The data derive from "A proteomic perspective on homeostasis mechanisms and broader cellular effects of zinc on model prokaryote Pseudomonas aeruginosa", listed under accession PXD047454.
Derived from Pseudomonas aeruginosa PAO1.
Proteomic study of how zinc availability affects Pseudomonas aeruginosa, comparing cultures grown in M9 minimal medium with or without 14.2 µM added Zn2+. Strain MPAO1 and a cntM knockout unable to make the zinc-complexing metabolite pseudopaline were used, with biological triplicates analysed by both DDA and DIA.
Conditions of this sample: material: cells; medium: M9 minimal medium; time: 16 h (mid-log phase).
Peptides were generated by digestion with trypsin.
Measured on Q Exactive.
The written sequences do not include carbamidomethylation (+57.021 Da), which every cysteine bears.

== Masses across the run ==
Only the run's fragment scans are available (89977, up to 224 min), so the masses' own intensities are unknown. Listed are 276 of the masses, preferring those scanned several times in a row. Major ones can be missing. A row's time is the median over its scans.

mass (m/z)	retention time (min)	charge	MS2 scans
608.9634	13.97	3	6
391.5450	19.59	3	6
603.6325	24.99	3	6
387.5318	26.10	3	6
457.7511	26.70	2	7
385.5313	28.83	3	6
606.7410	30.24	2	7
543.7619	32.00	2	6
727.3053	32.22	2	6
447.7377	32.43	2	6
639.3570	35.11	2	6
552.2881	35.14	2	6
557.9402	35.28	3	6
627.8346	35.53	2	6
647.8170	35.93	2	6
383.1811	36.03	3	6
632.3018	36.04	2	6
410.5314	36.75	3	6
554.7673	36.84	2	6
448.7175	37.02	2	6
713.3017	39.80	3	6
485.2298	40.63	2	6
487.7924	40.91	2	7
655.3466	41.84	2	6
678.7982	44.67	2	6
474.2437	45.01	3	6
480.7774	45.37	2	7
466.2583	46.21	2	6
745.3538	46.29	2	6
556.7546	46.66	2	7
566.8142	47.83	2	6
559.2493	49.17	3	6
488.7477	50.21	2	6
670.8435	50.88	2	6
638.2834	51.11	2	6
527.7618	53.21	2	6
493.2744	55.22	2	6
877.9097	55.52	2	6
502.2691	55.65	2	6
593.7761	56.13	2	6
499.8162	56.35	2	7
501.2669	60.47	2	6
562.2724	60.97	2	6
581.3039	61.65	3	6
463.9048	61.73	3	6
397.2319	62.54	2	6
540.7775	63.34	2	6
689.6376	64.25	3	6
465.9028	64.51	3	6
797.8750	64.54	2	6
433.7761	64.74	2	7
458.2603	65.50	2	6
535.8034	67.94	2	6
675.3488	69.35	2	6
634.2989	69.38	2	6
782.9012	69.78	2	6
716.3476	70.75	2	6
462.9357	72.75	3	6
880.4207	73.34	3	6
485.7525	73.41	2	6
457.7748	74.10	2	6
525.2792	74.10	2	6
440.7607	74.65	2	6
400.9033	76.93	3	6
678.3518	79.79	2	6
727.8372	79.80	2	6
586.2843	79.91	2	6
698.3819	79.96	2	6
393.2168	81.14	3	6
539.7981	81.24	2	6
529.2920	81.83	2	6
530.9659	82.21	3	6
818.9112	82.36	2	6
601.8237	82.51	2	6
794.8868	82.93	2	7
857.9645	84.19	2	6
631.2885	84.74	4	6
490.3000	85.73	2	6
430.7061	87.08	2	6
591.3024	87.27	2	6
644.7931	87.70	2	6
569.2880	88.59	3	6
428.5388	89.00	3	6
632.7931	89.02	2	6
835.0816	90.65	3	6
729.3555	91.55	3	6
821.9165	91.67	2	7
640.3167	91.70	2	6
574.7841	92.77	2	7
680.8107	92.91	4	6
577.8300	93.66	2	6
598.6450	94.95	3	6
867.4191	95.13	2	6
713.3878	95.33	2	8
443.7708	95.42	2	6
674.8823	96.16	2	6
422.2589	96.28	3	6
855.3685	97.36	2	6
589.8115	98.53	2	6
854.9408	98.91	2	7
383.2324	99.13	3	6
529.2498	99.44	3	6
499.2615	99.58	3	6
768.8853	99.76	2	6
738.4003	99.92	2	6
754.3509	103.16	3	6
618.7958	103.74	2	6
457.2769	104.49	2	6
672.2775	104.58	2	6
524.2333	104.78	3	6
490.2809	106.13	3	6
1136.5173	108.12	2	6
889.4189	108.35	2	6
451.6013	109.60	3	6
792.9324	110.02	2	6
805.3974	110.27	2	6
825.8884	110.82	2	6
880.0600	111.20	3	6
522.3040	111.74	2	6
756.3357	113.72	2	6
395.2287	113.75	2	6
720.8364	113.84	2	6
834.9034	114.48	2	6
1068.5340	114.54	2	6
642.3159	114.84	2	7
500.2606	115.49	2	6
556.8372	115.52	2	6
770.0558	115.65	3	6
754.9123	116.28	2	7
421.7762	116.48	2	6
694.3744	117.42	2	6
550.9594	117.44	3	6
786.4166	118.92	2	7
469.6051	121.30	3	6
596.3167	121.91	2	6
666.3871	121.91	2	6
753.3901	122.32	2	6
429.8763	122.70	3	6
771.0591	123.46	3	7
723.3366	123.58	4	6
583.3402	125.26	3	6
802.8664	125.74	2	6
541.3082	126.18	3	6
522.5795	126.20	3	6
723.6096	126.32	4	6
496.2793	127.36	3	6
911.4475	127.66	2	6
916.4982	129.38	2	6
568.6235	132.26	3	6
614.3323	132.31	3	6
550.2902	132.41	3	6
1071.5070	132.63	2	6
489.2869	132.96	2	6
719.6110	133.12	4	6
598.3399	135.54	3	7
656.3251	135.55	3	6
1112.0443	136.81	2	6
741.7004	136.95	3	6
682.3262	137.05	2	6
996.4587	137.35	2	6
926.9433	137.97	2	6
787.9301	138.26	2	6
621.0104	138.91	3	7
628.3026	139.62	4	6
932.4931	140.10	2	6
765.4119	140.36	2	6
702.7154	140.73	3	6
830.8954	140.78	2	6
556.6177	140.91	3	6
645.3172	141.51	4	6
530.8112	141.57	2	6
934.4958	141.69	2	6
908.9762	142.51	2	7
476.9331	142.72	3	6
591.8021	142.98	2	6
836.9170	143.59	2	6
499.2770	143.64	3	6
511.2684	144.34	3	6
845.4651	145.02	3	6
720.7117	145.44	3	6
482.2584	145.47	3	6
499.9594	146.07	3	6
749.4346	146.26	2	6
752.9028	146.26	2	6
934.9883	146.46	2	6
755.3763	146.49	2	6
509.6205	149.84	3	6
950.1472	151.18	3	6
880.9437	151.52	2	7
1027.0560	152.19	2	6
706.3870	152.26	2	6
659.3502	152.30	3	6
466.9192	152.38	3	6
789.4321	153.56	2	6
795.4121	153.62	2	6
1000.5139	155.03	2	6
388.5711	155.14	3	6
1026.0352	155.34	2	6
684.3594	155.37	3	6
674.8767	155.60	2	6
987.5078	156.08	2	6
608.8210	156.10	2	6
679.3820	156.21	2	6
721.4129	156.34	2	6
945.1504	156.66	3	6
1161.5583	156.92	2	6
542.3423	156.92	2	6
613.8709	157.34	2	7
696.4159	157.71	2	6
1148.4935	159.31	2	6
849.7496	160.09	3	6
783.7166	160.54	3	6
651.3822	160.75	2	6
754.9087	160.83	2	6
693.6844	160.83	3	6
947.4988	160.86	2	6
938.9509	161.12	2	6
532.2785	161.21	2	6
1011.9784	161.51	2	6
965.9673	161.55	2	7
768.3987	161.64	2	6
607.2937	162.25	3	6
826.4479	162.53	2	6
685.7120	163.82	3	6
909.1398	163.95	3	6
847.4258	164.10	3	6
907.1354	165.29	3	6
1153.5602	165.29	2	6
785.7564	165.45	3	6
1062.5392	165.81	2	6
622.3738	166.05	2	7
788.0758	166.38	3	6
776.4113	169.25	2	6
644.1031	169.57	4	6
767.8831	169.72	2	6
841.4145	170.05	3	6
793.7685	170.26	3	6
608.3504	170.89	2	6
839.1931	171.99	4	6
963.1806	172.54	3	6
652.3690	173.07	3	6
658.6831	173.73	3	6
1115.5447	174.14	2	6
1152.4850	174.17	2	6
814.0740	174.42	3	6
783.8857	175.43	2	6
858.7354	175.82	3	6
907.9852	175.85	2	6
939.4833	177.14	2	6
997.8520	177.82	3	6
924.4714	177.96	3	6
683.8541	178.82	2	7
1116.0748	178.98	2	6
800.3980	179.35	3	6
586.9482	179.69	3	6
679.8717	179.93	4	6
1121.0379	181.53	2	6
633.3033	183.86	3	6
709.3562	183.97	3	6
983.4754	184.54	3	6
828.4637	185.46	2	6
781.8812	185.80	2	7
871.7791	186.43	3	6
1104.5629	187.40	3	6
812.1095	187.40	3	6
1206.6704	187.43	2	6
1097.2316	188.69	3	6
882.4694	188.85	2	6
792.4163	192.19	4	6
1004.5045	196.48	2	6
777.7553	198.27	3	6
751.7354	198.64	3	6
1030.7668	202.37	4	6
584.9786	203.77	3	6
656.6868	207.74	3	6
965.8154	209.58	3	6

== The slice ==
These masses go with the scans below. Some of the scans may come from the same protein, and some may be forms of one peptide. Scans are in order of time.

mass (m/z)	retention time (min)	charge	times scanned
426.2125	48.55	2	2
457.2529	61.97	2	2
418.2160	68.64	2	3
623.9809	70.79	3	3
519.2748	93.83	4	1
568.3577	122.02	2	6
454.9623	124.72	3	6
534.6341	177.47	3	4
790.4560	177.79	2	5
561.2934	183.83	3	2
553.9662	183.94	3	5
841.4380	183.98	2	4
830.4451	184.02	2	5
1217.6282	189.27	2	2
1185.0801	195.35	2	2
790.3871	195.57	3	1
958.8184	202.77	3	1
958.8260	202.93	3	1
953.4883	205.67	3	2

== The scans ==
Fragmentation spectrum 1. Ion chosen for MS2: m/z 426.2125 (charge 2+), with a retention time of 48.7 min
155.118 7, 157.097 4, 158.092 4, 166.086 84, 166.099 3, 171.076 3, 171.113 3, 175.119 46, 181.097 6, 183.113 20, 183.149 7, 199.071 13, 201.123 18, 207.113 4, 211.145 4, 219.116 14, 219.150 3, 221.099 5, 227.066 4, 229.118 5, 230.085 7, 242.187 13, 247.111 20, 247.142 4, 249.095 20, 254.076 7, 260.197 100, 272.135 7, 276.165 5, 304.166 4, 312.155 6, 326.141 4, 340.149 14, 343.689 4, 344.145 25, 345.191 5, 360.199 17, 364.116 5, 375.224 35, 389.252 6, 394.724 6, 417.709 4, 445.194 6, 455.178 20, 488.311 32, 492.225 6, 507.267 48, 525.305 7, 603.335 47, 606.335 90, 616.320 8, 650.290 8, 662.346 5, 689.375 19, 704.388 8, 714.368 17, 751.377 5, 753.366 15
Interpretation: M[+15.9949]TDLDLK
Probability correct: 99%
Ion assignments: 260.197 y2; 603.335 y5; 375.224 y3; 488.311 y4; 344.145 internal-DLD; 249.095 b2; 242.187 y2-H2O; 704.388 y6; 445.194 internal-TDLD; 364.116 b3; 221.099 a2; 343.689 y6-H2O++
Likely also present: VM[+15.9949]VFANR/2 at m/z 426.72, with 175.119 y1; 247.111 b2; 360.199 y3; 507.267 y4; 606.335 y5; 753.366 y6

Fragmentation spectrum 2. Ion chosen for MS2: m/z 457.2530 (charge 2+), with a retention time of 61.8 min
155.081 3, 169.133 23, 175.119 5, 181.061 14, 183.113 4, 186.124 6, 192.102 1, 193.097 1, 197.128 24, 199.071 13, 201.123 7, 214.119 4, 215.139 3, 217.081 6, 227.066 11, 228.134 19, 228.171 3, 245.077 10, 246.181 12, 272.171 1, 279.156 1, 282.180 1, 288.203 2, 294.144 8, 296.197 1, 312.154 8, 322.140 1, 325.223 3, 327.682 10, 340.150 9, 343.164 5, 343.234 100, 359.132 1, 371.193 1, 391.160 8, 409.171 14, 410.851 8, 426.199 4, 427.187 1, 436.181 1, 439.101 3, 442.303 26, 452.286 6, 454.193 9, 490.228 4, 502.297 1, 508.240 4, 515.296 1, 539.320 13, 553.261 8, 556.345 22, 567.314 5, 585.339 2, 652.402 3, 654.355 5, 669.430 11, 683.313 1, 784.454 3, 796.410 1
Interpretation: EDLNVPVK
Probability correct: 99%
Ion assignments: 343.234 y3; 442.303 y4; 197.128 internal-VP; 169.133 internal-VP-CO; 556.345 y5; 228.134 internal-LN; 539.320 y5-NH3; 246.181 y2; 669.430 y6; 227.066 b2-H2O; 245.077 b2; 454.193 b4-H2O; 340.150 b3-H2O; 553.261 b5-H2O; 186.124 internal-NV-CO; 217.081 a2; 343.164 internal-DLN; 214.119 internal-NV; 325.223 y3-H2O; 652.402 y6-NH3; 228.171 y2-H2O; 784.454 y7; 296.197 internal-VPV

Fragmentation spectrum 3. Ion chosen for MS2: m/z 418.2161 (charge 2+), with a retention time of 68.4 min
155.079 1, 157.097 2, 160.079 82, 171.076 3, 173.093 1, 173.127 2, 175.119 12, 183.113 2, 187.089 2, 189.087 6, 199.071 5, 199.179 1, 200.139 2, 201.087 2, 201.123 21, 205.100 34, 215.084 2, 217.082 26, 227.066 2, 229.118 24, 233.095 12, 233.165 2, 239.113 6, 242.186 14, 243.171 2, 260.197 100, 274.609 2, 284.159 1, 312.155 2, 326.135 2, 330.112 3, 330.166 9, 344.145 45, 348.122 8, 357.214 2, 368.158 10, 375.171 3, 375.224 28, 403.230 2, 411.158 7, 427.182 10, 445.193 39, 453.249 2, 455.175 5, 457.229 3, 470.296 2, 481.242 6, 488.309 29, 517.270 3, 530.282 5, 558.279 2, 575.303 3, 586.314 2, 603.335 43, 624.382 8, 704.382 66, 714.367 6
Compared with scan 1, this peptide measures about 15.99 Da lighter. The peaks in common include scan 1's y2, y3, y4, y5 and y6. Moved by the same mass: scan 1's b2 to 233.095, b3 to 348.122.
Interpretation: MTDLDLK
Probability correct: 99%
Ion assignments: 260.197 y2; 704.382 y6; 344.145 internal-DLD; 603.335 y5; 445.193 internal-TDLD; 205.100 a2; 488.309 y4; 375.224 y3; 217.082 internal-TD; 229.118 internal-DL; 201.123 internal-DL-CO; 242.186 y2-H2O; 233.095 b2; 330.166 internal-TDL; 348.122 b3; 189.087 internal-TD-CO; 199.071 internal-TD-H2O; 330.112 b3-H2O; 457.229 internal-DLDL; 312.155 internal-TDL-H2O; 243.171 y2-NH3; 357.214 y3-H2O; 586.314 y5-NH3; 470.296 y4-H2O; 215.084 b2-H2O

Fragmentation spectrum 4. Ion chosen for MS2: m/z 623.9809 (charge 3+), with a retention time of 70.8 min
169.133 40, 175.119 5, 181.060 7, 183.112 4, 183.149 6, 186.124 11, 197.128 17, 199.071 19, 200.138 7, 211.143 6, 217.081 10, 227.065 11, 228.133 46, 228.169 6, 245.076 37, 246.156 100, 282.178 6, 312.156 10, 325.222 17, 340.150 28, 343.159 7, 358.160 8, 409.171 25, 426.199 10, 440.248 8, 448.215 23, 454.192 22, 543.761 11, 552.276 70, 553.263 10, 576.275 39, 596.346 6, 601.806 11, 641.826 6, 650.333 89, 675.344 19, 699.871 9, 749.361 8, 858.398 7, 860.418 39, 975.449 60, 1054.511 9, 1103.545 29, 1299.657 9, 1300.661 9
Interpretation: EDLNVPVKDGQVQSDAR
Probability correct: 99%
Ion assignments: 246.156 y2; 650.333 y12++; 552.276 y10++; 975.449 y9; 228.133 internal-LN; 169.133 internal-VP-CO; 576.275 y5; 860.418 y8; 245.076 b2; 1103.545 y10; 340.150 b3-H2O; 448.215 y4; 454.192 b4-H2O; 675.344 y6; 197.128 internal-VP; 325.222 internal-PVK; 543.761 y10-NH3++; 227.065 b2-H2O; 601.806 y11++; 553.263 b5-H2O; 217.081 a2; 1300.661 y12 iso1; 699.871 y13++; 1299.657 y12; 358.160 b3; 440.248 internal-PVKD; 343.159 internal-DLN; 200.138 internal-LN-CO; 641.826 y12-NH3++; 228.169 internal-VK; 175.119 y1

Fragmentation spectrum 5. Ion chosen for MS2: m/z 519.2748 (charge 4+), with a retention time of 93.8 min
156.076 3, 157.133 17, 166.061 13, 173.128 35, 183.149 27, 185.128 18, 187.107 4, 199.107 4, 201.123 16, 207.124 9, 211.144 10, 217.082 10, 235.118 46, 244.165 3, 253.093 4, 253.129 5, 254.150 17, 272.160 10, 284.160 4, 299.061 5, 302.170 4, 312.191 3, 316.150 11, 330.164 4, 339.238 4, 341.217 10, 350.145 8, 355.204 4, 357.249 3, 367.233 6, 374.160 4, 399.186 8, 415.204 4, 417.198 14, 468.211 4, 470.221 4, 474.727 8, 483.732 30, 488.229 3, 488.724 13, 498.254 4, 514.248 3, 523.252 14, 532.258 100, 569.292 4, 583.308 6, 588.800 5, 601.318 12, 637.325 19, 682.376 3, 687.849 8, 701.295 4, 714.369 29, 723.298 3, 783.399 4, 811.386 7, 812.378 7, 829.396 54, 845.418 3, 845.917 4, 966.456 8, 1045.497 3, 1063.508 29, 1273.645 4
Interpretation: IASITDVTPIPHNGCRPPK with an M+1 precursor
Probability correct: 85%
Ion assignments: 714.369 y6; 185.128 b2; 157.133 a2; 254.150 b3-H2O; 523.252 y9-NH3++; 417.198 internal-SITD; 601.318 b6; 316.150 internal-TDV; 341.217 y3; 272.160 b3; 474.727 y8-NH3++; 811.386 y7-NH3; 583.308 b6-H2O; 367.233 b4-H2O; 284.160 internal-SIT-H2O; 374.160 internal-GCR; 302.170 internal-SIT; 330.164 internal-ITD; 244.165 y2; 312.191 internal-TPI; 682.376 b7-H2O; 1045.497 y9-NH3

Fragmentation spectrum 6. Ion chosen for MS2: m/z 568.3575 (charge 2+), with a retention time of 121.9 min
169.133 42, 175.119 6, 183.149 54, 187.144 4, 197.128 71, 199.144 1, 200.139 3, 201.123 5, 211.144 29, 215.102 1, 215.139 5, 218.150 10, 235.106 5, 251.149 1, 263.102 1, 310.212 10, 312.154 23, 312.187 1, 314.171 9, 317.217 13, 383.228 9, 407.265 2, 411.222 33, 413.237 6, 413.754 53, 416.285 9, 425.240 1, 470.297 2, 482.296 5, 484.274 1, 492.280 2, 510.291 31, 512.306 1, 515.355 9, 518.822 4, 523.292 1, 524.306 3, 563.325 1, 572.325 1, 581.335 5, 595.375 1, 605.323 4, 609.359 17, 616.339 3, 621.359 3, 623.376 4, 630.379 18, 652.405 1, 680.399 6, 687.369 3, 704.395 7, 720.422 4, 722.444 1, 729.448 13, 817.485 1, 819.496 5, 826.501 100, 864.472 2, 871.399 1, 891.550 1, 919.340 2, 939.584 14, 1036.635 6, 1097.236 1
Interpretation: VPLPVDVVVAK
Probability correct: 99%
Ion assignments: 826.501 y8; 197.128 b2; 183.149 internal-PL-CO; 413.754 y8++; 169.133 a2; 411.222 internal-PVDV; 510.291 internal-PVDVV; 211.144 internal-PL; 312.154 internal-PVD; 630.379 y6; 609.359 internal-PVDVVV; 939.584 y9; 317.217 y3; 729.448 y7; 218.150 y2; 310.212 b3; 416.285 y4; 515.355 y5; 314.171 internal-VDV; 1036.635 y10; 413.237 internal-VDVV; 201.123 y2-NH3; 819.496 b8; 720.422 b7; 518.822 y10++; 621.359 b6; 200.139 y2-H2O; 407.265 b4; 470.297 y9++; 215.102 internal-VD; 425.240 internal-LPVD; 199.144 internal-VV

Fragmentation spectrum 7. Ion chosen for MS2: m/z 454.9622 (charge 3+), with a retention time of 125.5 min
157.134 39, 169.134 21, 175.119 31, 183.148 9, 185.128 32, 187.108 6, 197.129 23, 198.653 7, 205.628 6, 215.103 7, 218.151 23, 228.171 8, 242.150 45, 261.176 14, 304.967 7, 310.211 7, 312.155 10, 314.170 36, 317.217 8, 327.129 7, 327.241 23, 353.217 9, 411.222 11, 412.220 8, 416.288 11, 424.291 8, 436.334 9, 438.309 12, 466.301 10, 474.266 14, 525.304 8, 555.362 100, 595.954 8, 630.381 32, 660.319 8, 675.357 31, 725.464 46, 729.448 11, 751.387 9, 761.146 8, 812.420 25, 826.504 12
Relative to scan 6, this peptide measures about 227.16 Da heavier. Shared peaks include scan 6's y2, y3, y4, y6, y7 and y8. Moved by the same mass: that scan's b2 to 424.291 (b4 here).
Interpretation: VKVPLPVDVVVAK
Probability correct: 99%
Ion assignments: 630.381 y6; 218.151 y2; 327.241 b3; 826.504 y8; 729.448 y7; 416.288 y4; 228.171 b2; 317.217 y3; 424.291 b4; 310.211 b3-NH3

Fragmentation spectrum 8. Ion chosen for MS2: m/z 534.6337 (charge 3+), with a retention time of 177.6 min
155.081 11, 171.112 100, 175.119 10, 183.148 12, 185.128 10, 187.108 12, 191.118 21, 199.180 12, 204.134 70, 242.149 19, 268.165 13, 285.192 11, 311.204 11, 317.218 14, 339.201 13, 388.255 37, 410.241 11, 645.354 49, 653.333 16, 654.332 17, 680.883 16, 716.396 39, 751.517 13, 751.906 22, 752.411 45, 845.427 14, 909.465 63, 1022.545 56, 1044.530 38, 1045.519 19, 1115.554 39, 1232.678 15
Interpretation: VAAAGPLLAAELDALGK and a sodium ion in place of a proton (+21.982 Da), position not fixed by the fragments
Probability correct: 90%
Ion assignments: 171.112 b2; 204.134 y2; 909.465 y9; 1022.545 y10; 645.354 y13++; 716.396 y15++; 388.255 y4; 751.906 y16++; 242.149 b3; 680.883 y14++; 1232.678 y12; 317.218 y3; 268.165 internal-GPL; 339.201 internal-AGPL; 187.108 y2-NH3; 155.081 internal-GP; 185.128 internal-LA

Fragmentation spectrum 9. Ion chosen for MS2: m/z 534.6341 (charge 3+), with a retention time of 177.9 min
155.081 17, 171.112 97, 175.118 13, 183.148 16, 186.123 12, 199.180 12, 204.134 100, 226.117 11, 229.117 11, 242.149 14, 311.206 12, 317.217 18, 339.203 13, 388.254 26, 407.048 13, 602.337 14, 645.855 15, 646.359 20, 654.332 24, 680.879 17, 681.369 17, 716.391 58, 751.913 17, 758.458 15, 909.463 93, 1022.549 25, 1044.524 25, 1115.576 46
The same precursor as scan 8 and at about the same time. The peaks in common include that scan's y2, y3, y4, y9, y10, y14++, y15++ and y16++.
Interpretation: VAAAGPLLAAELDALGK, carrying a sodium ion in place of a proton (+21.982 Da) at an undetermined site
Probability correct: 90%
Ion assignments: 204.134 y2; 171.112 b2; 909.463 y9; 716.391 y15++; 388.254 y4; 1022.549 y10; 317.217 y3; 155.081 internal-GP; 680.879 y14++; 751.913 y16++; 242.149 b3; 339.203 internal-AGPL; 186.123 y2-H2O; 226.117 internal-AGP; 229.117 internal-LD

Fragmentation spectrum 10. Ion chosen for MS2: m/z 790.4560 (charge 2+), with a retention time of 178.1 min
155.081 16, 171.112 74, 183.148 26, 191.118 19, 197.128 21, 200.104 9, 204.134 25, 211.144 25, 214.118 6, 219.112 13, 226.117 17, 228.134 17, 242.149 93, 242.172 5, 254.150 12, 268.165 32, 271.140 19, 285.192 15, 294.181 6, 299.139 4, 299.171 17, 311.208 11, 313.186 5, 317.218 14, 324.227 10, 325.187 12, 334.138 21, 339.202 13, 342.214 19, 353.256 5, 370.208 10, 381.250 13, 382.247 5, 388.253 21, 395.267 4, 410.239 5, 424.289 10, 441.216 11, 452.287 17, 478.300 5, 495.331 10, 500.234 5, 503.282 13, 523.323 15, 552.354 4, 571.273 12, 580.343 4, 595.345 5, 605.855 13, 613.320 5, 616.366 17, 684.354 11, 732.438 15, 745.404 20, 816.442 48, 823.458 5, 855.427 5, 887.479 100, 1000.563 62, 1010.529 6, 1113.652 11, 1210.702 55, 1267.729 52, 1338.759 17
Compared with scan 8, the neutral mass is about 21.98 Da lighter. Recurring here: scan 8's b2, b3, y2, y3 and y4. Shifted by that mass: scan 8's y9 to 887.479, y10 to 1000.563, y12 to 1210.702.
Interpretation: VAAAGPLLAAELDALGK
Probability correct: 99%
Ion assignments: 887.479 y9; 242.149 b3; 171.112 b2; 1000.563 y10; 1210.702 y12; 1267.729 y13; 816.442 y8; 268.165 internal-GPL; 183.148 internal-PL-CO; 204.134 y2; 211.144 internal-PL; 388.253 y4; 745.404 y7; 342.214 a5; 271.140 internal-AAAG; 226.117 internal-AGP; 616.366 y6; 1338.759 y14; 155.081 internal-GP; 285.192 a4; 317.218 y3; 605.855 y12++; 339.202 internal-AGPL; 381.250 internal-GPLL; 503.282 y5; 1113.652 y11; 324.227 internal-PLL; 370.208 b5; 200.104 internal-AAG; 214.118 internal-AAA; 313.186 b4; 595.345 internal-PLLAAE; 395.267 internal-PLLA; 580.343 b7

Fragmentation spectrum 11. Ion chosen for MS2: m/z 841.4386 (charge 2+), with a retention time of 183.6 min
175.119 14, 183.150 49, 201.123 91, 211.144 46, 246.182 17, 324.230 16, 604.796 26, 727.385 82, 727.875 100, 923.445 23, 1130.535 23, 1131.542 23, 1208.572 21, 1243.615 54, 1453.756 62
Interpretation: EVPLLADYLDGVEVK and a sodium ion in place of a proton (+21.982 Da), position not fixed by the fragments
Probability correct: 40%
Ion assignments: 201.123 a2; 727.385 y13++; 1453.756 y13; 1243.615 y11; 183.150 internal-PL-CO; 211.144 internal-PL; 923.445 b8; 1131.542 y10 iso1; 1130.535 y10; 1208.572 b11; 246.182 y2; 324.230 internal-PLL

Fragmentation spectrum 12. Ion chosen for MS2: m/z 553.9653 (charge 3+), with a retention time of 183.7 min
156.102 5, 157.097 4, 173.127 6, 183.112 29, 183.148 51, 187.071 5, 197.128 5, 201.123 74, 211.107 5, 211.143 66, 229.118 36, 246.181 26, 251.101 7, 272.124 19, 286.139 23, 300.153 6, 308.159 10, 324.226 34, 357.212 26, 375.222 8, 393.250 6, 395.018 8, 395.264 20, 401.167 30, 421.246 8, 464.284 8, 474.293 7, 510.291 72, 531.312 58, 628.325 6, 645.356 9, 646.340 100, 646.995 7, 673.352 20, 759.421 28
Interpretation: EVPLLADYLDGVEVK
Probability correct: 99%
Ion assignments: 646.340 y6; 201.123 a2; 510.291 internal-PLLAD; 211.143 internal-PL; 531.312 y5; 183.148 internal-PL-CO; 229.118 b2; 324.226 internal-PLL; 401.167 internal-DGVE; 759.421 y7; 246.181 y2; 357.212 y3-H2O; 286.139 internal-LDG; 395.264 internal-PLLA; 673.352 internal-PLLADY; 272.124 internal-DGV; 308.159 b3-H2O; 375.222 y3; 421.246 b4-H2O; 474.293 y4; 628.325 y6-H2O; 300.153 internal-LAD; 187.071 internal-AD; 197.128 internal-VP; 211.107 b2-H2O; 157.097 internal-GV

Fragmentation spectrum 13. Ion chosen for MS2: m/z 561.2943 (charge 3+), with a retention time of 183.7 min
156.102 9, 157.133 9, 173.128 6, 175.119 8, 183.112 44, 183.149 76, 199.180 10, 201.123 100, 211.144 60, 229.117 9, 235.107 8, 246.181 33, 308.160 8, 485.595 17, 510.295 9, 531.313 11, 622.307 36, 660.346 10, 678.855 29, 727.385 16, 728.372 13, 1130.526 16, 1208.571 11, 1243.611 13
Relative to scan 12, this peptide measures about 21.99 Da heavier. Shared peaks include scan 12's b2, y2 and y5.
Interpretation: EVPLLADYLDGVEVK + a sodium ion in place of a proton (+21.982 Da) (site open)
Probability correct: 90%
Ion assignments: 201.123 a2; 183.149 internal-PL-CO; 211.144 internal-PL; 622.307 y11++; 246.181 y2; 678.855 y12++; 1130.526 y10; 727.385 y13++; 1243.611 y11; 531.313 y5; 1208.571 b11; 229.117 b2; 308.160 b3-H2O

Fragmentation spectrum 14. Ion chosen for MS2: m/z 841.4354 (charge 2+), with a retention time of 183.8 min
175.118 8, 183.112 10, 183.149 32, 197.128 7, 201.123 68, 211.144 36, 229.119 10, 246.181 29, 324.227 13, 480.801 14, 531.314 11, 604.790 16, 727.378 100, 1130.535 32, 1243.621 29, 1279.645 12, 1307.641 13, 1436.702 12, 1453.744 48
Interpretation: EVPLLADYLDGVEVK, carrying a sodium ion in place of a proton (+21.982 Da) at an undetermined site
Probability correct: 40%
Ion assignments: 727.378 y13++; 201.123 a2; 1453.744 y13; 211.144 internal-PL; 1130.535 y10; 183.149 internal-PL-CO; 1243.621 y11; 246.181 y2; 324.227 internal-PLL; 1307.641 b12; 1436.702 b13; 531.314 y5; 229.119 b2; 197.128 internal-VP

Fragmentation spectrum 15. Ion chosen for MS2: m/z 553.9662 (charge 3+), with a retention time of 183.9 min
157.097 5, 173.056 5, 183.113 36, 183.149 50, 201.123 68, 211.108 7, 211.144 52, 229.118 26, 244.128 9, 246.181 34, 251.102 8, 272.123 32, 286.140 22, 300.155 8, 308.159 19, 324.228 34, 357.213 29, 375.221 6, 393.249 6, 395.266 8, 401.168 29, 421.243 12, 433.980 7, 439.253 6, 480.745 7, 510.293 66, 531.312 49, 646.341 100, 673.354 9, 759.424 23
The same precursor as scan 12 and at about the same time. The peaks in common include that scan's b2, y2, y3, y5, y6 and y7.
Interpretation: EVPLLADYLDGVEVK
Probability correct: 99%
Ion assignments: 646.341 y6; 201.123 a2; 510.293 internal-PLLAD; 211.144 internal-PL; 183.149 internal-PL-CO; 531.312 y5; 324.228 internal-PLL; 246.181 y2; 272.123 internal-DGV; 357.213 y3-H2O; 401.168 internal-DGVE; 229.118 b2; 759.424 y7; 286.140 internal-LDG; 308.159 b3-H2O; 421.243 b4-H2O; 673.354 internal-PLLADY; 300.155 internal-LAD; 395.266 internal-PLLA; 211.108 b2-H2O; 439.253 b4; 375.221 y3; 173.056 internal-DG; 157.097 internal-GV

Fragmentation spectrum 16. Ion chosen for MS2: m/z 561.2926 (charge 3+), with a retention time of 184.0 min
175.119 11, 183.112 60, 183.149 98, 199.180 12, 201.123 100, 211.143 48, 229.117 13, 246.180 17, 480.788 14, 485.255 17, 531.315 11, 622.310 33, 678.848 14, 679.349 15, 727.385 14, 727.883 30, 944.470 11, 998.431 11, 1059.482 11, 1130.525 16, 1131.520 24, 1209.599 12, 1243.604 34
Same precursor as scan 13 and at about the same time. A modification may sit on another residue here, which would move the fragments between the two sites. The peaks in common include that scan's b2, y2, y5, y10, y11, y11++, y12++ and y13++.
Interpretation: EVPLLADYLDGVEVK plus a sodium ion in place of a proton (+21.982 Da), site not determined
Probability correct: 90%
Ion assignments: 201.123 a2; 183.149 internal-PL-CO; 211.143 internal-PL; 1243.604 y11; 622.310 y11++; 485.255 y13+++; 246.180 y2; 1130.525 y10; 679.349 y12++ iso1; 727.385 y13++; 678.848 y12++; 229.117 b2; 944.470 y8; 531.315 y5; 1059.482 y9

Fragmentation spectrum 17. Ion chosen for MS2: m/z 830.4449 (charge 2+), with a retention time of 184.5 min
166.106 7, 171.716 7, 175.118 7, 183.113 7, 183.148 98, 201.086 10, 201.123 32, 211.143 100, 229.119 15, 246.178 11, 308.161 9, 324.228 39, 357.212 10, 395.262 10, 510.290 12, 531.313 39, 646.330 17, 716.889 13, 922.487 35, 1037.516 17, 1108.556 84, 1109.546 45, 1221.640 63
The same neutral mass as scan 12, in a different charge state. Shared peaks include scan 12's b2, y2, y5 and y6.
Interpretation: EVPLLADYLDGVEVK
Probability correct: 99%
Ion assignments: 211.143 internal-PL; 183.148 internal-PL-CO; 1108.556 y10; 1221.640 y11; 324.228 internal-PLL; 531.313 y5; 922.487 y8; 201.123 a2; 1037.516 y9; 646.330 y6; 229.119 b2; 510.290 internal-PLLAD; 246.178 y2; 357.212 y3-H2O; 308.161 b3-H2O

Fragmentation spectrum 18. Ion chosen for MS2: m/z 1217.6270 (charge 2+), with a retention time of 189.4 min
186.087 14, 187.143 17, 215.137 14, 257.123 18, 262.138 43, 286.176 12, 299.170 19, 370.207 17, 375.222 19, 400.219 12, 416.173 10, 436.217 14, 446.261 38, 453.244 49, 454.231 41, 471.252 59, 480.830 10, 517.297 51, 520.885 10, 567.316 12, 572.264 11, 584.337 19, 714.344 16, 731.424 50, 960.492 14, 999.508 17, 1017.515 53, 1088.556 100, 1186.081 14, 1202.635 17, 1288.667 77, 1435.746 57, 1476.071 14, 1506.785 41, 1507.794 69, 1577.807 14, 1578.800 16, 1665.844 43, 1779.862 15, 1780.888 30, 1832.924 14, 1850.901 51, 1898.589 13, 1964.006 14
Interpretation: TLANAIADSAAFSIAGGGDTLAAIDK
Probability correct: 99%
Ion assignments: 1088.556 y12; 1288.667 y14; 1507.794 y16 iso1; 471.252 b5; 1435.746 y15; 1017.515 y11; 517.297 y5; 1850.901 y20; 731.424 y7; 453.244 b5-H2O; 262.138 y2; 1506.785 y16; 454.231 b5-NH3; 446.261 y4; 299.170 internal-LAN; 584.337 b6; 375.222 y3; 257.123 internal-ANA; 999.508 b11; 187.143 a2; 370.207 internal-LANA; 1578.800 y17 iso1; 1779.862 y19; 1577.807 y17; 960.492 y10; 215.137 b2; 1964.006 y21; 186.087 internal-AN; 567.316 b6-NH3; 400.219 b4; 286.176 b3

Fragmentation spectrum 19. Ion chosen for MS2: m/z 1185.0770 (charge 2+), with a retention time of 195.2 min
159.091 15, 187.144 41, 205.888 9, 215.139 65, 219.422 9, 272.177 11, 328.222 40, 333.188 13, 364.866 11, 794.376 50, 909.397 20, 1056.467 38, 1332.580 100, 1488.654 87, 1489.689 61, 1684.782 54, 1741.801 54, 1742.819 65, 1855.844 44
Interpretation: TILWNGPVGVFEFDQFGEGTR
Probability correct: 99%
Ion assignments: 1332.580 y11; 1488.654 y13; 215.139 b2; 1742.819 y16 iso1; 1741.801 y16; 1684.782 y15; 794.376 y7; 1855.844 y17; 187.144 a2; 328.222 b3; 1056.467 y9; 909.397 y8; 159.091 immonium W; 333.188 y3

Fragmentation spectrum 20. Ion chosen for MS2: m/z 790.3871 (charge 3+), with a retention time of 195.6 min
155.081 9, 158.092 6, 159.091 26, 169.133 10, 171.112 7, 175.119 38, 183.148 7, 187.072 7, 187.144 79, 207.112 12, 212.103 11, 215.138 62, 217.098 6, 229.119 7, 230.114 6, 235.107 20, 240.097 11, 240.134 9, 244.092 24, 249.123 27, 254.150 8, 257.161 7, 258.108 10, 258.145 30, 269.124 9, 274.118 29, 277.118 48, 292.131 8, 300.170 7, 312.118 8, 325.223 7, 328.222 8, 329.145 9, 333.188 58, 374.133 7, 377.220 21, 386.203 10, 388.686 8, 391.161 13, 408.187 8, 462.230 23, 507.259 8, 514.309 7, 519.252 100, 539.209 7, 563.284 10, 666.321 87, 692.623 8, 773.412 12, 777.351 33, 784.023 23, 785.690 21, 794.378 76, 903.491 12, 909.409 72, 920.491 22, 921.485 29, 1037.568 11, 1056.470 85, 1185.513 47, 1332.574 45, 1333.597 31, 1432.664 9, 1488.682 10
The same neutral mass as scan 19, at another charge and at about the same time. The peaks in common include scan 19's b2, b3, y3, y7, y8, y9, y11 and y13.
Interpretation: TILWNGPVGVFEFDQFGEGTR
Probability correct: 99%
Ion assignments: 519.252 y5; 666.321 y6; 1056.470 y9; 187.144 a2; 794.378 y7; 909.409 y8; 215.138 b2; 333.188 y3; 277.118 internal-FE; 1185.513 y10; 1332.574 y11; 175.119 y1; 777.351 y7-NH3; 921.485 b9-NH3; 249.123 internal-FE-CO; 159.091 immonium W; 244.092 internal-DQ; 462.230 y4; 920.491 b9-H2O; 391.161 internal-FDQ; 1037.568 b10; 1488.682 y13; 269.124 internal-NGP; 155.081 internal-GP; 388.686 y7-H2O++; 254.150 internal-GPV; 328.222 b3; 187.072 internal-GE; 300.170 internal-LW; 539.209 internal-FEFD; 514.309 b4; 158.092 y1-NH3

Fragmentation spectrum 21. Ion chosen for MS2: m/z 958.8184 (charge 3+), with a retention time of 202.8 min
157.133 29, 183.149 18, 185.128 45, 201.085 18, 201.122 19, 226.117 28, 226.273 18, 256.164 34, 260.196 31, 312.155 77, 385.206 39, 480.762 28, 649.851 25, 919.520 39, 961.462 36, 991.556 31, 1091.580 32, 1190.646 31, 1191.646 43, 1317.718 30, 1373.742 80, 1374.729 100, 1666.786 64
Interpretation: AIAEVADDDM[+15.9949]ILDIGPQTAAQFAELLK
Probability correct: 60%
Ion assignments: 1373.742 y13; 185.128 b2; 385.206 b4; 919.520 y8; 256.164 b3; 260.196 y2; 157.133 a2; 649.851 y12-H2O++

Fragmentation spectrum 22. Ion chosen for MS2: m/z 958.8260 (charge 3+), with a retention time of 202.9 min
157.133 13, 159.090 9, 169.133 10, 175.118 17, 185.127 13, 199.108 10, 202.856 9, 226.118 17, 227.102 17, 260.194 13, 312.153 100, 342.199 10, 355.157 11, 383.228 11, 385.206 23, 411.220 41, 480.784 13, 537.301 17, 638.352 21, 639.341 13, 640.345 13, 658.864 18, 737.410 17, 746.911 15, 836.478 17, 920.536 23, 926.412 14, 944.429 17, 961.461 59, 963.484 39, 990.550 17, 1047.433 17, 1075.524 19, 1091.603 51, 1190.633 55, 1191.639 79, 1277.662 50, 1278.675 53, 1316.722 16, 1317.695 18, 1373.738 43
Interpretation: AIAEVADDDM[+15.9949]ILDIGPQTAAQFAELLK
Probability correct: 90%
Ion assignments: 1091.603 y10; 1373.738 y13; 385.206 b4; 658.864 y12++; 1047.433 b10; 990.550 y9; 537.301 b6-H2O; 1316.722 y12; 185.127 b2; 260.194 y2; 157.133 a2; 342.199 internal-ILD

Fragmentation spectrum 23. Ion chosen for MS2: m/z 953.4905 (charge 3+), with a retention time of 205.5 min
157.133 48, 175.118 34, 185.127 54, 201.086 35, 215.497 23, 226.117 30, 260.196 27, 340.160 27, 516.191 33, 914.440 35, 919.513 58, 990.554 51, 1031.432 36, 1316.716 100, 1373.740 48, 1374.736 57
Compared with scan 22, this peptide measures about 16.01 Da lighter. Shared peaks include that scan's b2, y2, y9, y12 and y13. Shifted by that mass: that scan's b10 to 1031.432.
Interpretation: AIAEVADDDMILDIGPQTAAQFAELLK
Probability correct: 90%
Ion assignments: 1316.716 y12; 919.513 y8; 1374.736 y13 iso1; 185.127 b2; 990.554 y9; 157.133 a2; 1373.740 y13; 1031.432 b10; 201.086 internal-AE; 226.117 internal-PQ; 260.196 y2

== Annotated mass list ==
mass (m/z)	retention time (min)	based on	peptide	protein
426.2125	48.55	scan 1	M[+15.9949]TDLDLK	pgk
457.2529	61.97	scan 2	EDLNVPVK	pgk
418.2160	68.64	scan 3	MTDLDLK	pgk
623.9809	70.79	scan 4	EDLNVPVKDGQVQSDAR	pgk
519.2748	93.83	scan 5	IASITDVTPIPHNGCRPPK with an M+1 precursor	rpsK
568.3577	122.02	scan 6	VPLPVDVVVAK	pgk
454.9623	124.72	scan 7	VKVPLPVDVVVAK	pgk
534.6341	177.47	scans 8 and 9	VAAAGPLLAAELDALGK with a sodium ion in place of a proton (+21.982 Da); the site is not settled	pgk
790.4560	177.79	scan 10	VAAAGPLLAAELDALGK	pgk
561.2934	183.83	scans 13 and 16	EVPLLADYLDGVEVK, carrying a sodium ion in place of a proton (+21.982 Da) at an undetermined site	pgk
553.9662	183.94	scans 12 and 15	EVPLLADYLDGVEVK	pgk
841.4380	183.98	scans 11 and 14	EVPLLADYLDGVEVK plus a sodium ion in place of a proton (+21.982 Da), site not determined (only a guess)	pgk, if the peptide is right
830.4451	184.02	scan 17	EVPLLADYLDGVEVK	pgk
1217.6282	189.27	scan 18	TLANAIADSAAFSIAGGGDTLAAIDK	pgk
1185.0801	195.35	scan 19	TILWNGPVGVFEFDQFGEGTR	pgk
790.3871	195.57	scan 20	TILWNGPVGVFEFDQFGEGTR	pgk
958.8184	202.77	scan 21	AIAEVADDDM[+15.9949]ILDIGPQTAAQFAELLK (uncertain)	pgk, if the peptide is right
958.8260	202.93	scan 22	AIAEVADDDM[+15.9949]ILDIGPQTAAQFAELLK	pgk
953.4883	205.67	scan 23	AIAEVADDDMILDIGPQTAAQFAELLK	pgk

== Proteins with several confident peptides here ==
- Scans 1, 2, 3, 4, 6, 7, 8, 9, 10, 12, 13, 15, 16, 17, 18, 19, 20, 22 and 23: 10 peptides of Phosphoglycerate kinase (pgk, Q9I5Y4). These scans cover residues 6-12, 20-36, 88-102, 160-176, 249-261, 273-299 and 303-349 of its 387 residues. Scans 11, 14 and 21 may belong here too.